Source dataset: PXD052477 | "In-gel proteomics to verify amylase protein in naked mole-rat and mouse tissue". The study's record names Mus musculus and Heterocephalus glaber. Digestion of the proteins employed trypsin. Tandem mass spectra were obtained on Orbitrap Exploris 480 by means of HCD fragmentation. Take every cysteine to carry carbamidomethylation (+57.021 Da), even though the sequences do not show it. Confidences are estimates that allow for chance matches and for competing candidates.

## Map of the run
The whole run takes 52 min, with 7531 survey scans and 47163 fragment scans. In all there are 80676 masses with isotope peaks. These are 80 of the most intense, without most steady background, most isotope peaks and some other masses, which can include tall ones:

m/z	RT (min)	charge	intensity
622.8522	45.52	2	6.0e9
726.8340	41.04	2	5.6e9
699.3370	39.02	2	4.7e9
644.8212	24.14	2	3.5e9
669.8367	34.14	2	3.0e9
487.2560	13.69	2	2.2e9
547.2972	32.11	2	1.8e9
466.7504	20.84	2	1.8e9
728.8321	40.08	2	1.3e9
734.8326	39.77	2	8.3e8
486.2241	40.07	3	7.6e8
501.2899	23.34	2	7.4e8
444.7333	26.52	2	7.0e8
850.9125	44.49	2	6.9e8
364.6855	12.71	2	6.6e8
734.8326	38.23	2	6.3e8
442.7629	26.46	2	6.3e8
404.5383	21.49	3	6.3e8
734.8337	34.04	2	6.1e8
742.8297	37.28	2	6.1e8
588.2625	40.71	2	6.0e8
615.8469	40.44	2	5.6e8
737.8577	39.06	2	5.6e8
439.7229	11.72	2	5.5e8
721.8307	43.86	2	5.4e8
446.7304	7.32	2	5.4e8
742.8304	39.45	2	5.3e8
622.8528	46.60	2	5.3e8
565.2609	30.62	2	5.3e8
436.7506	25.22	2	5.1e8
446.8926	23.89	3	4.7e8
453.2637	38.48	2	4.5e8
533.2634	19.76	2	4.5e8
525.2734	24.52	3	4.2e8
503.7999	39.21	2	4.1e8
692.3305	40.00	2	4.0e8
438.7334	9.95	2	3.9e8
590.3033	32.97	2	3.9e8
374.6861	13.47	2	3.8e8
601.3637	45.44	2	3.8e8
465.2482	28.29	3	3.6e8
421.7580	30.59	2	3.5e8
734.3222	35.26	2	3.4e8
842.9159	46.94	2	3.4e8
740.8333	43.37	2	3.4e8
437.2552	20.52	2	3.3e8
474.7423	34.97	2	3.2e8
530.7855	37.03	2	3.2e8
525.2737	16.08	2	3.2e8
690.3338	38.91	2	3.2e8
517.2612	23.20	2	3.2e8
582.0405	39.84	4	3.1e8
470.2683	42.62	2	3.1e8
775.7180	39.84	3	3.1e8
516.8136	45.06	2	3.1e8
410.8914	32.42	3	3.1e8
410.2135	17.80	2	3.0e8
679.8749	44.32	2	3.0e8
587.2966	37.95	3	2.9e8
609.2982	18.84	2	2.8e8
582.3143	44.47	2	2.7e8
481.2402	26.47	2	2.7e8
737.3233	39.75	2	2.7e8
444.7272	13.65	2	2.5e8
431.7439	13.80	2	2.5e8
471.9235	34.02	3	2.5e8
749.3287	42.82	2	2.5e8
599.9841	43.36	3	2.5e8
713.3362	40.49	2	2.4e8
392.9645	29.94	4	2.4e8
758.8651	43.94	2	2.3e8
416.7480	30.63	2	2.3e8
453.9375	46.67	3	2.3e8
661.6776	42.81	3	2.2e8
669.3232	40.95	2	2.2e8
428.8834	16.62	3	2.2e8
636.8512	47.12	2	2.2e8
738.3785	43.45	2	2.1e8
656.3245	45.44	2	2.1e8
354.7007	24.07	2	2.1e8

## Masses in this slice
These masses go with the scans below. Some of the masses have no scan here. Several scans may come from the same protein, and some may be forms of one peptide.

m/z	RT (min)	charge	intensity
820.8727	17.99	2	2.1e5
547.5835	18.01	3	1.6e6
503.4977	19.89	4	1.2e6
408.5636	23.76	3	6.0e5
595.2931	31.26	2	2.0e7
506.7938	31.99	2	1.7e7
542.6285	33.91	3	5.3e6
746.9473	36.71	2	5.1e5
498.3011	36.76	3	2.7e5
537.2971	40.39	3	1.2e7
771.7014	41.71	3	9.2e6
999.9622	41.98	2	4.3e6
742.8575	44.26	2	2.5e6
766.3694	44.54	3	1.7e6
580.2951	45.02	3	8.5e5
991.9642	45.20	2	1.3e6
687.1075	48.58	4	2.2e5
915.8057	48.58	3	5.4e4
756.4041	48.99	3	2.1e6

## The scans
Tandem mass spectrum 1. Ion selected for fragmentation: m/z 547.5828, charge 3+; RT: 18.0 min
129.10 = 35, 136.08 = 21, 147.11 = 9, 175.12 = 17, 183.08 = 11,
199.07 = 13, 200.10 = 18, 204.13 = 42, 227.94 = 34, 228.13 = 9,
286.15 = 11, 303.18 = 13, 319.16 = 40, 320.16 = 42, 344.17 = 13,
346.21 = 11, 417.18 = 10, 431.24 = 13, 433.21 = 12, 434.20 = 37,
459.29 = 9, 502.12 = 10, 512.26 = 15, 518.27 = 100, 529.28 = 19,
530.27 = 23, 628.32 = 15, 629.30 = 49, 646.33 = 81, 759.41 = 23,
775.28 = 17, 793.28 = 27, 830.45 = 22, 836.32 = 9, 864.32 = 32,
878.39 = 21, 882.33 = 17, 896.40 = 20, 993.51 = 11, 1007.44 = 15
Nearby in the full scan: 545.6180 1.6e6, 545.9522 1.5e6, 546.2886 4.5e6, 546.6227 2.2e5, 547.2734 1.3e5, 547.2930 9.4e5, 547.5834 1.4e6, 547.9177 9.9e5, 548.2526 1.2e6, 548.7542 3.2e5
Peak labels: 175.12 y1 +R | 303.18 y2 +Q | 431.24 y3 +Q | 518.27 y4 +S | 646.33 y5 +Q | 759.41 y6 +L | 830.45 y7 +A | 993.51 y8 +Y | 882.33 b7 | 286.15 y2-NH3 | 628.32 y5-H2O | 629.30 y5-NH3 | 502.12 b4-H2O | 793.28 b6-H2O | 864.32 b7-H2O | 136.08 imm Y
Top candidate: EDCDKYALQSQQR (confidence 0.99)

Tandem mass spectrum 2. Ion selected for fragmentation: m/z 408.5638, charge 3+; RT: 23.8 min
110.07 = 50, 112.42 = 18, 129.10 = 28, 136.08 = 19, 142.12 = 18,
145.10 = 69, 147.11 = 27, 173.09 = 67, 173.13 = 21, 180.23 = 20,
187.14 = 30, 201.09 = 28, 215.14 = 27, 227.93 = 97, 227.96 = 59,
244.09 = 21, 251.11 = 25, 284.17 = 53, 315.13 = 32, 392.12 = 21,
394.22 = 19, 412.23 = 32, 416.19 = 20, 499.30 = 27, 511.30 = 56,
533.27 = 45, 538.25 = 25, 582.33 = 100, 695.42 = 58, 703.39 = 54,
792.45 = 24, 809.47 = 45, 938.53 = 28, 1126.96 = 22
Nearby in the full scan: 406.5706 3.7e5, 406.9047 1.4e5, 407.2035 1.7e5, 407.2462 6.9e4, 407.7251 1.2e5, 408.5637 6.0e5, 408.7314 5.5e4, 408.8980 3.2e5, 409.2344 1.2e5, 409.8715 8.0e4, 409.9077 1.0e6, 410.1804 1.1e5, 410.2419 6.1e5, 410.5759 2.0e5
Peak labels: 147.11 y1 +K | 284.17 y2 +H | 412.23 y3 +Q | 511.30 y4 +V | 582.33 y5 +A | 695.42 y6 +L | 809.47 y7 +N | 215.14 b2 +LT | 129.10 y1-H2O | 792.45 y7-NH3 | 187.14 a2 | 315.13 AEN internal | 110.07 imm H
Top candidate: LTAENLAVQHK (confidence 0.99)

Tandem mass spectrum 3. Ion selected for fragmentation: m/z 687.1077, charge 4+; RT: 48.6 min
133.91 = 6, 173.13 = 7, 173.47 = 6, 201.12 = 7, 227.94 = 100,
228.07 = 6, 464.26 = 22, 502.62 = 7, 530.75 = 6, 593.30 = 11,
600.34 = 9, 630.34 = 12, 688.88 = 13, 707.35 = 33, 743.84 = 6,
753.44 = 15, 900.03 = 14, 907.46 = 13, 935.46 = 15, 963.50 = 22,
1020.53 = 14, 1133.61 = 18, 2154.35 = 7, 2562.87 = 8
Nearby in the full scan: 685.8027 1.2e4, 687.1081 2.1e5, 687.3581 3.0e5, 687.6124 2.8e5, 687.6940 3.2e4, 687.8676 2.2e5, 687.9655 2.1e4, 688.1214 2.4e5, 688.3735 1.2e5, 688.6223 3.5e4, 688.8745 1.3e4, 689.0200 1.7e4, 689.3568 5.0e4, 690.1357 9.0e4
Peak labels: 464.26 y4 | 593.30 y5 +E | 707.35 y6 +N | 935.46 y8 +DL | 630.34 b6 | 907.46 b9 +YGG | 1020.53 b10 +L | 1133.61 b11 +L | 688.88 b13++ +KD | 963.50 b18++
Top candidate: RTPFGAYGGLLKDYSAIDLNEFAAR (confidence 0.90)

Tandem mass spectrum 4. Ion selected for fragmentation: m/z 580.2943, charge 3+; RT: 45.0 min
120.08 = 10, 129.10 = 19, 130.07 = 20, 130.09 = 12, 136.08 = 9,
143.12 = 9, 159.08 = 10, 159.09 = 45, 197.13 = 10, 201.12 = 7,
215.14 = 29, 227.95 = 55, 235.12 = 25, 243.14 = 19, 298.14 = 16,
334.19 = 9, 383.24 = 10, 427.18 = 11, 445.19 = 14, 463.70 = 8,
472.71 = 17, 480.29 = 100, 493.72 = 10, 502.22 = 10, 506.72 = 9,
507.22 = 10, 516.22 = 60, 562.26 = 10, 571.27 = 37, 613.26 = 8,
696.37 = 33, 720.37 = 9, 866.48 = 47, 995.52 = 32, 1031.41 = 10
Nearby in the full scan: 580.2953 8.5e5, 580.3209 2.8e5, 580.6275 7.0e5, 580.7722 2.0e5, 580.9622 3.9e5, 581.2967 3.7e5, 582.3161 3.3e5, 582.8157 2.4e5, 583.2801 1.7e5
Peak labels: 383.24 y3 +HVK | 480.29 y4 +P | 696.37 y6 +TD | 866.48 y8 +GL | 995.52 y9 +E | 243.14 b2 +LE | 445.19 b4 +DS | 129.10 y1-H2O | 130.09 y1-NH3 | 427.18 b4-H2O | 215.14 a2 | 235.12 PH internal | 334.19 PHV internal | 159.09 imm W
Top candidate: LEDSLWEGLTDPHVK (confidence 0.99)

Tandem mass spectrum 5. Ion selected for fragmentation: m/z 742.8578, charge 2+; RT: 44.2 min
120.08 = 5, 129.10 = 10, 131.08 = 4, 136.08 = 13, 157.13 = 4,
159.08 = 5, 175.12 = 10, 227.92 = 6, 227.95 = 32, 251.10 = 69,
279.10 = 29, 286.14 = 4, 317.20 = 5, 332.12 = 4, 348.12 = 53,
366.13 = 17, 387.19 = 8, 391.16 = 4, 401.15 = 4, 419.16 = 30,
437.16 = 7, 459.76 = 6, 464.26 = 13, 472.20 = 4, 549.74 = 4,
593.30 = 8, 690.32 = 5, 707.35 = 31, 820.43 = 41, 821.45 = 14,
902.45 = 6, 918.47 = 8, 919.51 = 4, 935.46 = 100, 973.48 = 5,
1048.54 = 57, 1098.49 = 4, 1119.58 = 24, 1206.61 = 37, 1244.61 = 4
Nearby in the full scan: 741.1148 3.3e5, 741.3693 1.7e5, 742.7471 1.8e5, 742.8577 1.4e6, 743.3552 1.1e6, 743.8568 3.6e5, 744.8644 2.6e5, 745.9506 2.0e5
Compared with scan 3, this peptide measures about 1260.70 Da lighter. Shared peaks include scan 3's y4, y5, y6 and y8.
Peak labels: 175.12 y1 +R | 317.20 y3 +AA | 464.26 y4 +F | 593.30 y5 +E | 707.35 y6 +N | 820.43 y7 +L | 935.46 y8 +D | 1048.54 y9 +I | 1119.58 y10 +A | 1206.61 y11 +S | 279.10 b2 +DY | 366.13 b3 +S | 437.16 b4 +A | 690.32 y6-NH3 | 348.12 b3-H2O | 419.16 b4-H2O | 251.10 a2 | 131.08 SA-CO internal | 159.08 SA internal | 387.19 SAID internal | 391.16 NEF internal | 472.20 DLNE internal | 120.08 imm F | 136.08 imm Y
Top candidate: DYSAIDLNEFAAR (confidence 0.99)

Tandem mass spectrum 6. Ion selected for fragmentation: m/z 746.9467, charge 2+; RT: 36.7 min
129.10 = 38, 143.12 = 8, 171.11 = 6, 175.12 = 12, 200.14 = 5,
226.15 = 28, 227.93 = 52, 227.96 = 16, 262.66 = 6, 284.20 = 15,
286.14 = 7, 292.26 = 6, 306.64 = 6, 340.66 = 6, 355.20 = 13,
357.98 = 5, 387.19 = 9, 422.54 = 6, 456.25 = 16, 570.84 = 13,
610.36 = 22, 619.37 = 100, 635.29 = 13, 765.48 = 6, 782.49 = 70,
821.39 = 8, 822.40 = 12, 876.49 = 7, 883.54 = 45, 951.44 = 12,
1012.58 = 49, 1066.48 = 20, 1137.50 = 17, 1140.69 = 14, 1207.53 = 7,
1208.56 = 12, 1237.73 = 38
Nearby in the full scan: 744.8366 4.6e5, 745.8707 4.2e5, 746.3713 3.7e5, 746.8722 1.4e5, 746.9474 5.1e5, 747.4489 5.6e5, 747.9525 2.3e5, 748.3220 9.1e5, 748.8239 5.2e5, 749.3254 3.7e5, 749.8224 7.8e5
Peak labels: 175.12 y1 +R | 782.49 y7 | 883.54 y8 +T | 1012.58 y9 +E | 1140.69 y10 +K | 570.84 y10++ | 1237.73 y11 +P | 619.37 y11++ | 610.36 b6 | 129.10 a2 | 226.15 PK internal | 355.20 PKE internal | 456.25 PKET internal
Top candidate: VGVPKETPALIVNR (confidence 0.90)

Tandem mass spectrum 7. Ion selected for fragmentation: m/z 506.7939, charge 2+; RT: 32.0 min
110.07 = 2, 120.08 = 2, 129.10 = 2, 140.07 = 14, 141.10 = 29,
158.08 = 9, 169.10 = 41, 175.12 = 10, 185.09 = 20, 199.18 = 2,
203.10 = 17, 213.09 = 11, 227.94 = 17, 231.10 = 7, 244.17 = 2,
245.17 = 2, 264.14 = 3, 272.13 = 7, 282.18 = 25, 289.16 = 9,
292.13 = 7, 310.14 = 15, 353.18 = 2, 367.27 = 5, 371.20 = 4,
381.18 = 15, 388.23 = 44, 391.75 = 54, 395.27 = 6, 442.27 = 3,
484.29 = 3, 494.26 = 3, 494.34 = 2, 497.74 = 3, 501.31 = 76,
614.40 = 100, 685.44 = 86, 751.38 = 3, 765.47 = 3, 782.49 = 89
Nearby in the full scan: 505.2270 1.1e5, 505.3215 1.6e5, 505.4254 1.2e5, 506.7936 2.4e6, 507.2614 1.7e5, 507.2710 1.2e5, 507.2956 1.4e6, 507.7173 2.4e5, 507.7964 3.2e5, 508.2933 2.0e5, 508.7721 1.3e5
Peak labels: 175.12 y1 +R | 289.16 y2 +N | 388.23 y3 +V | 501.31 y4 +I | 614.40 y5 +L | 685.44 y6 +A | 782.49 y7 +P | 391.75 y7++ | 442.27 y8++ +T | 231.10 b2 +ET | 272.13 y2-NH3 | 371.20 y3-NH3 | 484.29 y4-NH3 | 765.47 y7-NH3 | 213.09 b2-H2O | 310.14 b3-H2O | 381.18 b4-H2O | 494.26 b5-H2O | 203.10 a2 | 141.10 PA-CO internal | 169.10 PA internal | 282.18 PAL internal | 395.27 PALI internal
Top candidate: ETPALIVNR (confidence 0.99)

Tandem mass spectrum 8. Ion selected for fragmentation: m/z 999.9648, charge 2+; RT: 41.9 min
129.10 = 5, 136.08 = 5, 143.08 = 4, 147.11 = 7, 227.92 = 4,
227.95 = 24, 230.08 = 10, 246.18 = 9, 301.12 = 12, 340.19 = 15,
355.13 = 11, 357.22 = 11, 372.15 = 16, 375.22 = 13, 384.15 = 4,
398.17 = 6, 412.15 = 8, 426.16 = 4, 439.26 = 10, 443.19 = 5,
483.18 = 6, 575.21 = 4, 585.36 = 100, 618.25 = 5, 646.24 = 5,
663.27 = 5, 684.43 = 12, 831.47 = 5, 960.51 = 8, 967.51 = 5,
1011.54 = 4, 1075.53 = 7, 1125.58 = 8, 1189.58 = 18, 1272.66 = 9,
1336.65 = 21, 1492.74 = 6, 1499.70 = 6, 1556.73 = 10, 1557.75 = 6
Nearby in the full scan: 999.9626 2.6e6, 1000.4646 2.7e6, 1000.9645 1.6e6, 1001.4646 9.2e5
Peak labels: 147.11 y1 +K | 246.18 y2 +V | 375.22 y3 +E | 585.36 y5 +PI | 684.43 y6 +V | 831.47 y7 +M(+15.99) | 960.51 y8 +E | 1075.53 y9 +D | 1189.58 y10 +N | 1336.65 y11 +F | 1499.70 y12 +Y | 1556.73 y13 +G | 143.08 b2 +AA | 372.15 b4 +ND | 443.19 b5 +A | 663.27 b7 +GY | 129.10 y1-H2O | 357.22 y3-H2O | 1011.54 y9-CH4SO | 1125.58 y10-CH4SO | 355.13 b4-NH3 | 426.16 b5-NH3 | 483.18 b6-NH3 | 646.24 b7-NH3 | 230.08 ND internal | 301.12 AND internal | 340.19 PIE internal | 439.26 VPIE internal | 136.08 imm Y
Top candidate: AANDAGYFNDEM(+15.99)VPIEVK (confidence 0.99)

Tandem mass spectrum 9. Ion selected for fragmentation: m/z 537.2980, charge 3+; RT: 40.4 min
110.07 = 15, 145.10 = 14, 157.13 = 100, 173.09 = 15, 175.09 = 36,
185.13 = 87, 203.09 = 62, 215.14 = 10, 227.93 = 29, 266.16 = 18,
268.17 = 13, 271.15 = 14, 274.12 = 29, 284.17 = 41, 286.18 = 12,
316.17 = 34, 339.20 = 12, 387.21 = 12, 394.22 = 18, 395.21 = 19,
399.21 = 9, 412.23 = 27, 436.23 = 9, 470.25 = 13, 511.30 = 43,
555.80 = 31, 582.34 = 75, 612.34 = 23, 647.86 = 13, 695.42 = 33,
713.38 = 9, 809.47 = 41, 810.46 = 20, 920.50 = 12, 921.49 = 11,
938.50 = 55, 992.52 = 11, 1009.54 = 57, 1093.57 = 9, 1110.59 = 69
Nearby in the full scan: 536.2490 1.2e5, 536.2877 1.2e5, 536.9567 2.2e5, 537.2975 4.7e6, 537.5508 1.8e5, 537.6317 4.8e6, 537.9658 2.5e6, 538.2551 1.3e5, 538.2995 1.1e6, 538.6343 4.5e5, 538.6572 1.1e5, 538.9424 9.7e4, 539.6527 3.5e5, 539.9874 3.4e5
Relative to scan 2, the neutral mass is about 386.20 Da heavier. Recurring here: scan 2's y2, y3, y4, y5, y6 and y7.
Peak labels: 284.17 y2 +HK | 412.23 y3 +Q | 511.30 y4 +V | 582.34 y5 +A | 695.42 y6 +L | 809.47 y7 +N | 938.50 y8 +E | 1009.54 y9 +A | 1110.59 y10 +T | 555.80 y10++ | 612.34 y11++ +L | 647.86 y12++ +A | 713.38 y13++ +M | 185.13 b2 +LA | 316.17 b3 +M | 387.21 b4 +A | 266.16 y2-H2O | 394.22 y3-H2O | 395.21 y3-NH3 | 920.50 y8-H2O | 921.49 y8-NH3 | 992.52 y9-NH3 | 1093.57 y10-NH3 | 157.13 a2 | 145.10 TA-CO internal | 173.09 TA internal | 175.09 AM-CO internal | 203.09 AM internal | 215.14 LT internal | 268.17 ALT-H2O internal | 274.12 AMA internal | 286.18 ALT internal | 436.23 AVQH internal | 110.07 imm H
Top candidate: LAMALTAENLAVQHK (confidence 0.99)

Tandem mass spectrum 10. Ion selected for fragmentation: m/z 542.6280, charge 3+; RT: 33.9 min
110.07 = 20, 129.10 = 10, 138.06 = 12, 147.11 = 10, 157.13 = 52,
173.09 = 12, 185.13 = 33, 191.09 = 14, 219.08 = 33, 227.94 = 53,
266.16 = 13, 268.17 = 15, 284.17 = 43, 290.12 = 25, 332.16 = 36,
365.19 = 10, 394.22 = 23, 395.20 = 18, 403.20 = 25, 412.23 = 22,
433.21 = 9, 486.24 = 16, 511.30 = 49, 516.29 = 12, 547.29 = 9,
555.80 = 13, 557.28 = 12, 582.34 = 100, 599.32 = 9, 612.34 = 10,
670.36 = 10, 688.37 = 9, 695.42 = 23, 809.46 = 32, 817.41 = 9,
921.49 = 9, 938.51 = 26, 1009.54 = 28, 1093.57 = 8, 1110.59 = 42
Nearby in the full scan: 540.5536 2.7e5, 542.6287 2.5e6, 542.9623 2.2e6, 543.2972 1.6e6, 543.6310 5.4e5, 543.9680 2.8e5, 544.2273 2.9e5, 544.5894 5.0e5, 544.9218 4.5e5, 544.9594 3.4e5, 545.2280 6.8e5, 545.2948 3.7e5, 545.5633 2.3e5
Relative to scan 9, the neutral mass is about 15.99 Da heavier. Shared peaks include scan 9's y5, y6, y7, y8, y9, y10, y10++ and y11++. Moved by the same mass: that scan's b3 to 332.16, b4 to 403.20.
Peak labels: 147.11 y1 +K | 284.17 y2 +H | 412.23 y3 +Q | 511.30 y4 +V | 582.34 y5 +A | 695.42 y6 +L | 809.46 y7 +N | 938.51 y8 +E | 1009.54 y9 +A | 1110.59 y10 +T | 555.80 y10++ | 612.34 y11++ +L | 185.13 b2 +LA | 332.16 b3 +M(+15.99) | 403.20 b4 +A | 516.29 b5 +L | 688.37 b7 +TA | 817.41 b8 +E | 129.10 y1-H2O | 266.16 y2-H2O | 394.22 y3-H2O | 395.20 y3-NH3 | 921.49 y8-NH3 | 1093.57 y10-NH3 | 547.29 y10-NH3++ | 268.17 b3-CH4SO | 599.32 b6-H2O | 670.36 b7-H2O | 157.13 a2 | 173.09 TA internal | 191.09 AM(+15.99)-CO internal | 219.08 AM(+15.99) internal | 290.12 AM(+15.99)A internal | 365.19 VQH internal | 433.21 M(+15.99)ALT internal | 110.07 imm H
Top candidate: LAM(+15.99)ALTAENLAVQHK (confidence 0.99)

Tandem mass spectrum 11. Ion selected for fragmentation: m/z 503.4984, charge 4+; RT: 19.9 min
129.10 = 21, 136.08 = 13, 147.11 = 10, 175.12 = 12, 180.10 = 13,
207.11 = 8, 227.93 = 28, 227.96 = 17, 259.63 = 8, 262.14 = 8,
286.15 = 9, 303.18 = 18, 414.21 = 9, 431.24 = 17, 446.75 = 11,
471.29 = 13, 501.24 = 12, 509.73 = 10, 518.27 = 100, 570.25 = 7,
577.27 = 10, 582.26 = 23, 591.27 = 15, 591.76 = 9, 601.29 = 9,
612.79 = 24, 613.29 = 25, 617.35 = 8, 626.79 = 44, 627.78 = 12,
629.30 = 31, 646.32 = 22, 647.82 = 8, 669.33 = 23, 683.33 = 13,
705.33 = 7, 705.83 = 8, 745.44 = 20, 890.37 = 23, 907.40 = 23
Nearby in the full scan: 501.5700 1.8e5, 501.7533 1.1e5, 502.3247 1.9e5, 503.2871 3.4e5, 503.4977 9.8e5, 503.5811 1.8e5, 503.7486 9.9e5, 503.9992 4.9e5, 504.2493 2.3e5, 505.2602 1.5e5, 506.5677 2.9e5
Peak labels: no ion series assigned
Top candidate: no peptide assigned

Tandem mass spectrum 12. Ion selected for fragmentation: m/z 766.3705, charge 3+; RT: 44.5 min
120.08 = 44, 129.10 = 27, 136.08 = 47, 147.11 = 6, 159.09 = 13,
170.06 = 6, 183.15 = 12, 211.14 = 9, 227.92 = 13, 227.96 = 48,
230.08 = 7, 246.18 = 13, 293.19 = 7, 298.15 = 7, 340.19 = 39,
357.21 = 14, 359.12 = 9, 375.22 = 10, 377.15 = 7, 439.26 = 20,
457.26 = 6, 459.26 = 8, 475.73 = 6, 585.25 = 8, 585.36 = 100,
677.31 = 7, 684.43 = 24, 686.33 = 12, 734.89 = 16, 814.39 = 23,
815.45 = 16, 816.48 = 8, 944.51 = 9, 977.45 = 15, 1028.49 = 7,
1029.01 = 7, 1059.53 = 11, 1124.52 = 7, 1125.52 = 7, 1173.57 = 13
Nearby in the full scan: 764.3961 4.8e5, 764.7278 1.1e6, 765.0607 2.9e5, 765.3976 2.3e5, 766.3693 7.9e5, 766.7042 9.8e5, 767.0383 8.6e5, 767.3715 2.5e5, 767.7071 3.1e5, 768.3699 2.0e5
Against scan 8, this peptide measures about 298.17 Da heavier. Recurring here: scan 8's y1, y2, y3, y5 and y6.
Peak labels: 147.11 y1 +K | 246.18 y2 +V | 375.22 y3 +E | 585.36 y5 +PI | 293.19 y5++ | 684.43 y6 +V | 944.51 y8 +EM | 1059.53 y9 +D | 1173.57 y10 +N | 457.26 b4 | 686.33 b6 +ND | 814.39 b8 +AG | 977.45 b9 +Y | 1124.52 b10 +F | 129.10 y1-H2O | 357.21 y3-H2O | 298.15 b2-NH3 | 183.15 PI-CO internal | 211.14 PI internal | 230.08 ND internal | 340.19 PIE internal | 359.12 NDE internal | 377.15 FND internal | 439.26 VPIE internal | 120.08 imm F | 136.08 imm Y | 159.09 imm W | 1125.52 b10 13C
Top candidate: WKAANDAGYFNDEMVPIEVK (confidence 0.99)

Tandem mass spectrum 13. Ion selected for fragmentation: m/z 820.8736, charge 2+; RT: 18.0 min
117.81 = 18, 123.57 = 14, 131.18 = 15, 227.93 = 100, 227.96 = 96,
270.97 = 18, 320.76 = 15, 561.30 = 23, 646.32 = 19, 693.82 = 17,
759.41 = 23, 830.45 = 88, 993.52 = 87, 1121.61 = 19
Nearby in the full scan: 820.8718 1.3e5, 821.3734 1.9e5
The same neutral mass as scan 1, at another charge and at about the same time. Shared peaks include scan 1's y5, y6, y7 and y8.
Peak labels: 646.32 y5 | 759.41 y6 +L | 830.45 y7 +A | 993.52 y8 +Y | 1121.61 y9 +K | 561.30 y9++
Top candidate: EDCDKYALQSQQR (confidence 0.90)

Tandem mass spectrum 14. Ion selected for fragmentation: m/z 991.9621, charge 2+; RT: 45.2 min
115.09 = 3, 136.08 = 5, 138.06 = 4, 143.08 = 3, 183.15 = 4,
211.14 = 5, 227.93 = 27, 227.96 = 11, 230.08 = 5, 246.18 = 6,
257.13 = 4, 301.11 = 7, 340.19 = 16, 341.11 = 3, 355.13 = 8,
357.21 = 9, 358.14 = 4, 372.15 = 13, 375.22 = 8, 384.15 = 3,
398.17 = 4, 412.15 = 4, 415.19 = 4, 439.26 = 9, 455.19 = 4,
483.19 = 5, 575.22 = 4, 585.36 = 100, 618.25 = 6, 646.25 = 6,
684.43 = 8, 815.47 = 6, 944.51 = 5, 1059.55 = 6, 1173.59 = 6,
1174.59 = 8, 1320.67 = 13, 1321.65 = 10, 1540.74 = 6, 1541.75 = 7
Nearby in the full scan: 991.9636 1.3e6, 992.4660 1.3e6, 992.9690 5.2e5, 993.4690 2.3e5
Against scan 8, this peptide measures about 16.01 Da lighter. Shared peaks include that scan's b2, b4, y2, y3, y5 and y6. Moved by the same mass: scan 8's y7 to 815.47, y8 to 944.51, y9 to 1059.55, y10 to 1173.59, y13 to 1540.74.
Peak labels: 246.18 y2 +VK | 375.22 y3 +E | 585.36 y5 +PI | 684.43 y6 +V | 815.47 y7 +M | 944.51 y8 +E | 1059.55 y9 +D | 1173.59 y10 +N | 1540.74 y13 +GYF | 143.08 b2 +AA | 257.13 b3 +N | 372.15 b4 +D | 357.21 y3-H2O | 355.13 b4-NH3 | 483.19 b6-NH3 | 646.25 b7-NH3 | 115.09 a2 | 183.15 PI-CO internal | 211.14 PI internal | 230.08 ND internal | 301.11 AND internal | 340.19 PIE internal | 358.14 NDAG internal | 439.26 VPIE internal | 136.08 imm Y | 1174.59 y10 13C | 1541.75 y13 13C
Top candidate: AANDAGYFNDEMVPIEVK (confidence 0.99)

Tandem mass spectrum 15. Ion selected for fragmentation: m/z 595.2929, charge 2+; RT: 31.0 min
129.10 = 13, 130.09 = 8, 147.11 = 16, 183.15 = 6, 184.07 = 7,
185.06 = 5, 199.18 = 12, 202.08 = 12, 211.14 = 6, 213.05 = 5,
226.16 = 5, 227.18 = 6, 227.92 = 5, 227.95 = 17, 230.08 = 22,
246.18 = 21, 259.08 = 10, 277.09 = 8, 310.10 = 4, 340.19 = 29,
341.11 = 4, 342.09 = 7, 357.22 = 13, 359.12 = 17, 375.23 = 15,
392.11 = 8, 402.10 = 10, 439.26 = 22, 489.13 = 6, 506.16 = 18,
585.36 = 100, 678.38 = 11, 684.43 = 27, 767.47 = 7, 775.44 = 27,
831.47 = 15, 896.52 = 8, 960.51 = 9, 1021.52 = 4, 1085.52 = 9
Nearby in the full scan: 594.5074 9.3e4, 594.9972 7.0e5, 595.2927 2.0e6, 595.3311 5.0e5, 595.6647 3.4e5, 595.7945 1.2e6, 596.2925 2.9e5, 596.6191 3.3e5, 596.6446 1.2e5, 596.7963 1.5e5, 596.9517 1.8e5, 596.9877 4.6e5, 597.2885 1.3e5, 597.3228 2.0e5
Relative to scan 8, the neutral mass is about 809.34 Da lighter. Recurring here: scan 8's y1, y2, y3, y5, y6, y7 and y8.
Peak labels: 147.11 y1 +K | 246.18 y2 +V | 375.23 y3 +E | 585.36 y5 +PI | 684.43 y6 +V | 831.47 y7 +M(+15.99) | 960.51 y8 +E | 230.08 b2 +ND | 359.12 b3 +E | 506.16 b4 +M(+15.99) | 129.10 y1-H2O | 130.09 y1-NH3 | 357.22 y3-H2O | 767.47 y7-CH4SO | 896.52 y8-CH4SO | 213.05 b2-NH3 | 341.11 b3-H2O | 342.09 b3-NH3 | 489.13 b4-NH3 | 202.08 a2 | 183.15 PI-CO internal | 211.14 PI internal | 259.08 EM(+15.99)-H2O internal | 277.09 EM(+15.99) internal | 340.19 PIE internal | 392.11 DEM(+15.99) internal | 439.26 VPIE internal
Top candidate: NDEM(+15.99)VPIEVK (confidence 0.99)

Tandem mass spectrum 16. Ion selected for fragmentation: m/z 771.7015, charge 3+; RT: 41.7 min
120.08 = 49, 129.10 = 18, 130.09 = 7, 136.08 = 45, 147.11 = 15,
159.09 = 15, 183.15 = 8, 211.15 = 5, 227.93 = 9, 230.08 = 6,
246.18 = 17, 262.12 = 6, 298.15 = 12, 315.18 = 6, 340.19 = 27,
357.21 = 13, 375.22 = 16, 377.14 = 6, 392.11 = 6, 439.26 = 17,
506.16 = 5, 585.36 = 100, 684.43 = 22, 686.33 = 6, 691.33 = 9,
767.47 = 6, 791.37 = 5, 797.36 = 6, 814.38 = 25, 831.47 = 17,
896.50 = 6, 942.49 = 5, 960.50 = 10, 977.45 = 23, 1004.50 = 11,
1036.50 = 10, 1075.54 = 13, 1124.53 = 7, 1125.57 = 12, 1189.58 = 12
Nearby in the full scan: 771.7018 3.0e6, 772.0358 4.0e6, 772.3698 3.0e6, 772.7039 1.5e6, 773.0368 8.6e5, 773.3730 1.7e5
Against scan 12, this peptide measures about 15.99 Da heavier. The peaks in common include scan 12's b8, b9, b10, y1, y2, y3, y5 and y6. Moved by the same mass: that scan's y8 to 960.50, y9 to 1075.54, y10 to 1189.58.
Peak labels: 147.11 y1 +K | 246.18 y2 +V | 375.22 y3 +E | 585.36 y5 +PI | 684.43 y6 +V | 831.47 y7 +M(+15.99) | 960.50 y8 +E | 1075.54 y9 +D | 1189.58 y10 +N | 315.18 b2 +WK | 686.33 b6 | 814.38 b8 +AG | 977.45 b9 +Y | 1124.53 b10 +F | 129.10 y1-H2O | 130.09 y1-NH3 | 357.21 y3-H2O | 767.47 y7-CH4SO | 298.15 b2-NH3 | 797.36 b8-NH3 | 183.15 PI-CO internal | 211.15 PI internal | 230.08 ND internal | 262.12 FN internal | 340.19 PIE internal | 377.14 FND internal | 392.11 DEM(+15.99) internal | 439.26 VPIE internal | 120.08 imm F | 136.08 imm Y | 159.09 imm W
Top candidate: WKAANDAGYFNDEM(+15.99)VPIEVK (confidence 0.99)

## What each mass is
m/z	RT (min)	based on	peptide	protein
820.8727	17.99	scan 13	EDCDKYALQSQQR	ACAA2
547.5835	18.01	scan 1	EDCDKYALQSQQR	ACAA2
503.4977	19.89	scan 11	no label	-
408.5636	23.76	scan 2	LTAENLAVQHK	ACAA2
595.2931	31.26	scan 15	NDEM(+15.99)VPIEVK	ACAA2
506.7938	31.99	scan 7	ETPALIVNR	ACAA2
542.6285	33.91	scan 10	LAM(+15.99)ALTAENLAVQHK	ACAA2
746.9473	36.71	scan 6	VGVPKETPALIVNR	ACAA2
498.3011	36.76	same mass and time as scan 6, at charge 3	VGVPKETPALIVNR	ACAA2
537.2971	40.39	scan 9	LAMALTAENLAVQHK	ACAA2
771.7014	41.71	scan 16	WKAANDAGYFNDEM(+15.99)VPIEVK	ACAA2
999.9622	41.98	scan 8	AANDAGYFNDEM(+15.99)VPIEVK	ACAA2
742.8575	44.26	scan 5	DYSAIDLNEFAAR	ACAA2
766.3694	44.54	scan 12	WKAANDAGYFNDEMVPIEVK	ACAA2
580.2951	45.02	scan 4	LEDSLWEGLTDPHVK	ACAA2
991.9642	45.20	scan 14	AANDAGYFNDEMVPIEVK	ACAA2
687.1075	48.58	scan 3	RTPFGAYGGLLKDYSAIDLNEFAAR	ACAA2
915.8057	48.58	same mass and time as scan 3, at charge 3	RTPFGAYGGLLKDYSAIDLNEFAAR	ACAA2
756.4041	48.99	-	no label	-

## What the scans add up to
- Scans 1, 2, 3, 4, 5, 6, 7, 8, 9, 10, 12, 13, 14, 15 and 16: 11 peptides of 3-ketoacyl-CoA thiolase, mitochondrial (ACAA2, A0A0P6IXK2, Heterocephalus glaber). These scans cover residues 14-38, 77-90, 144-173 and 177-209 of its 397 residues.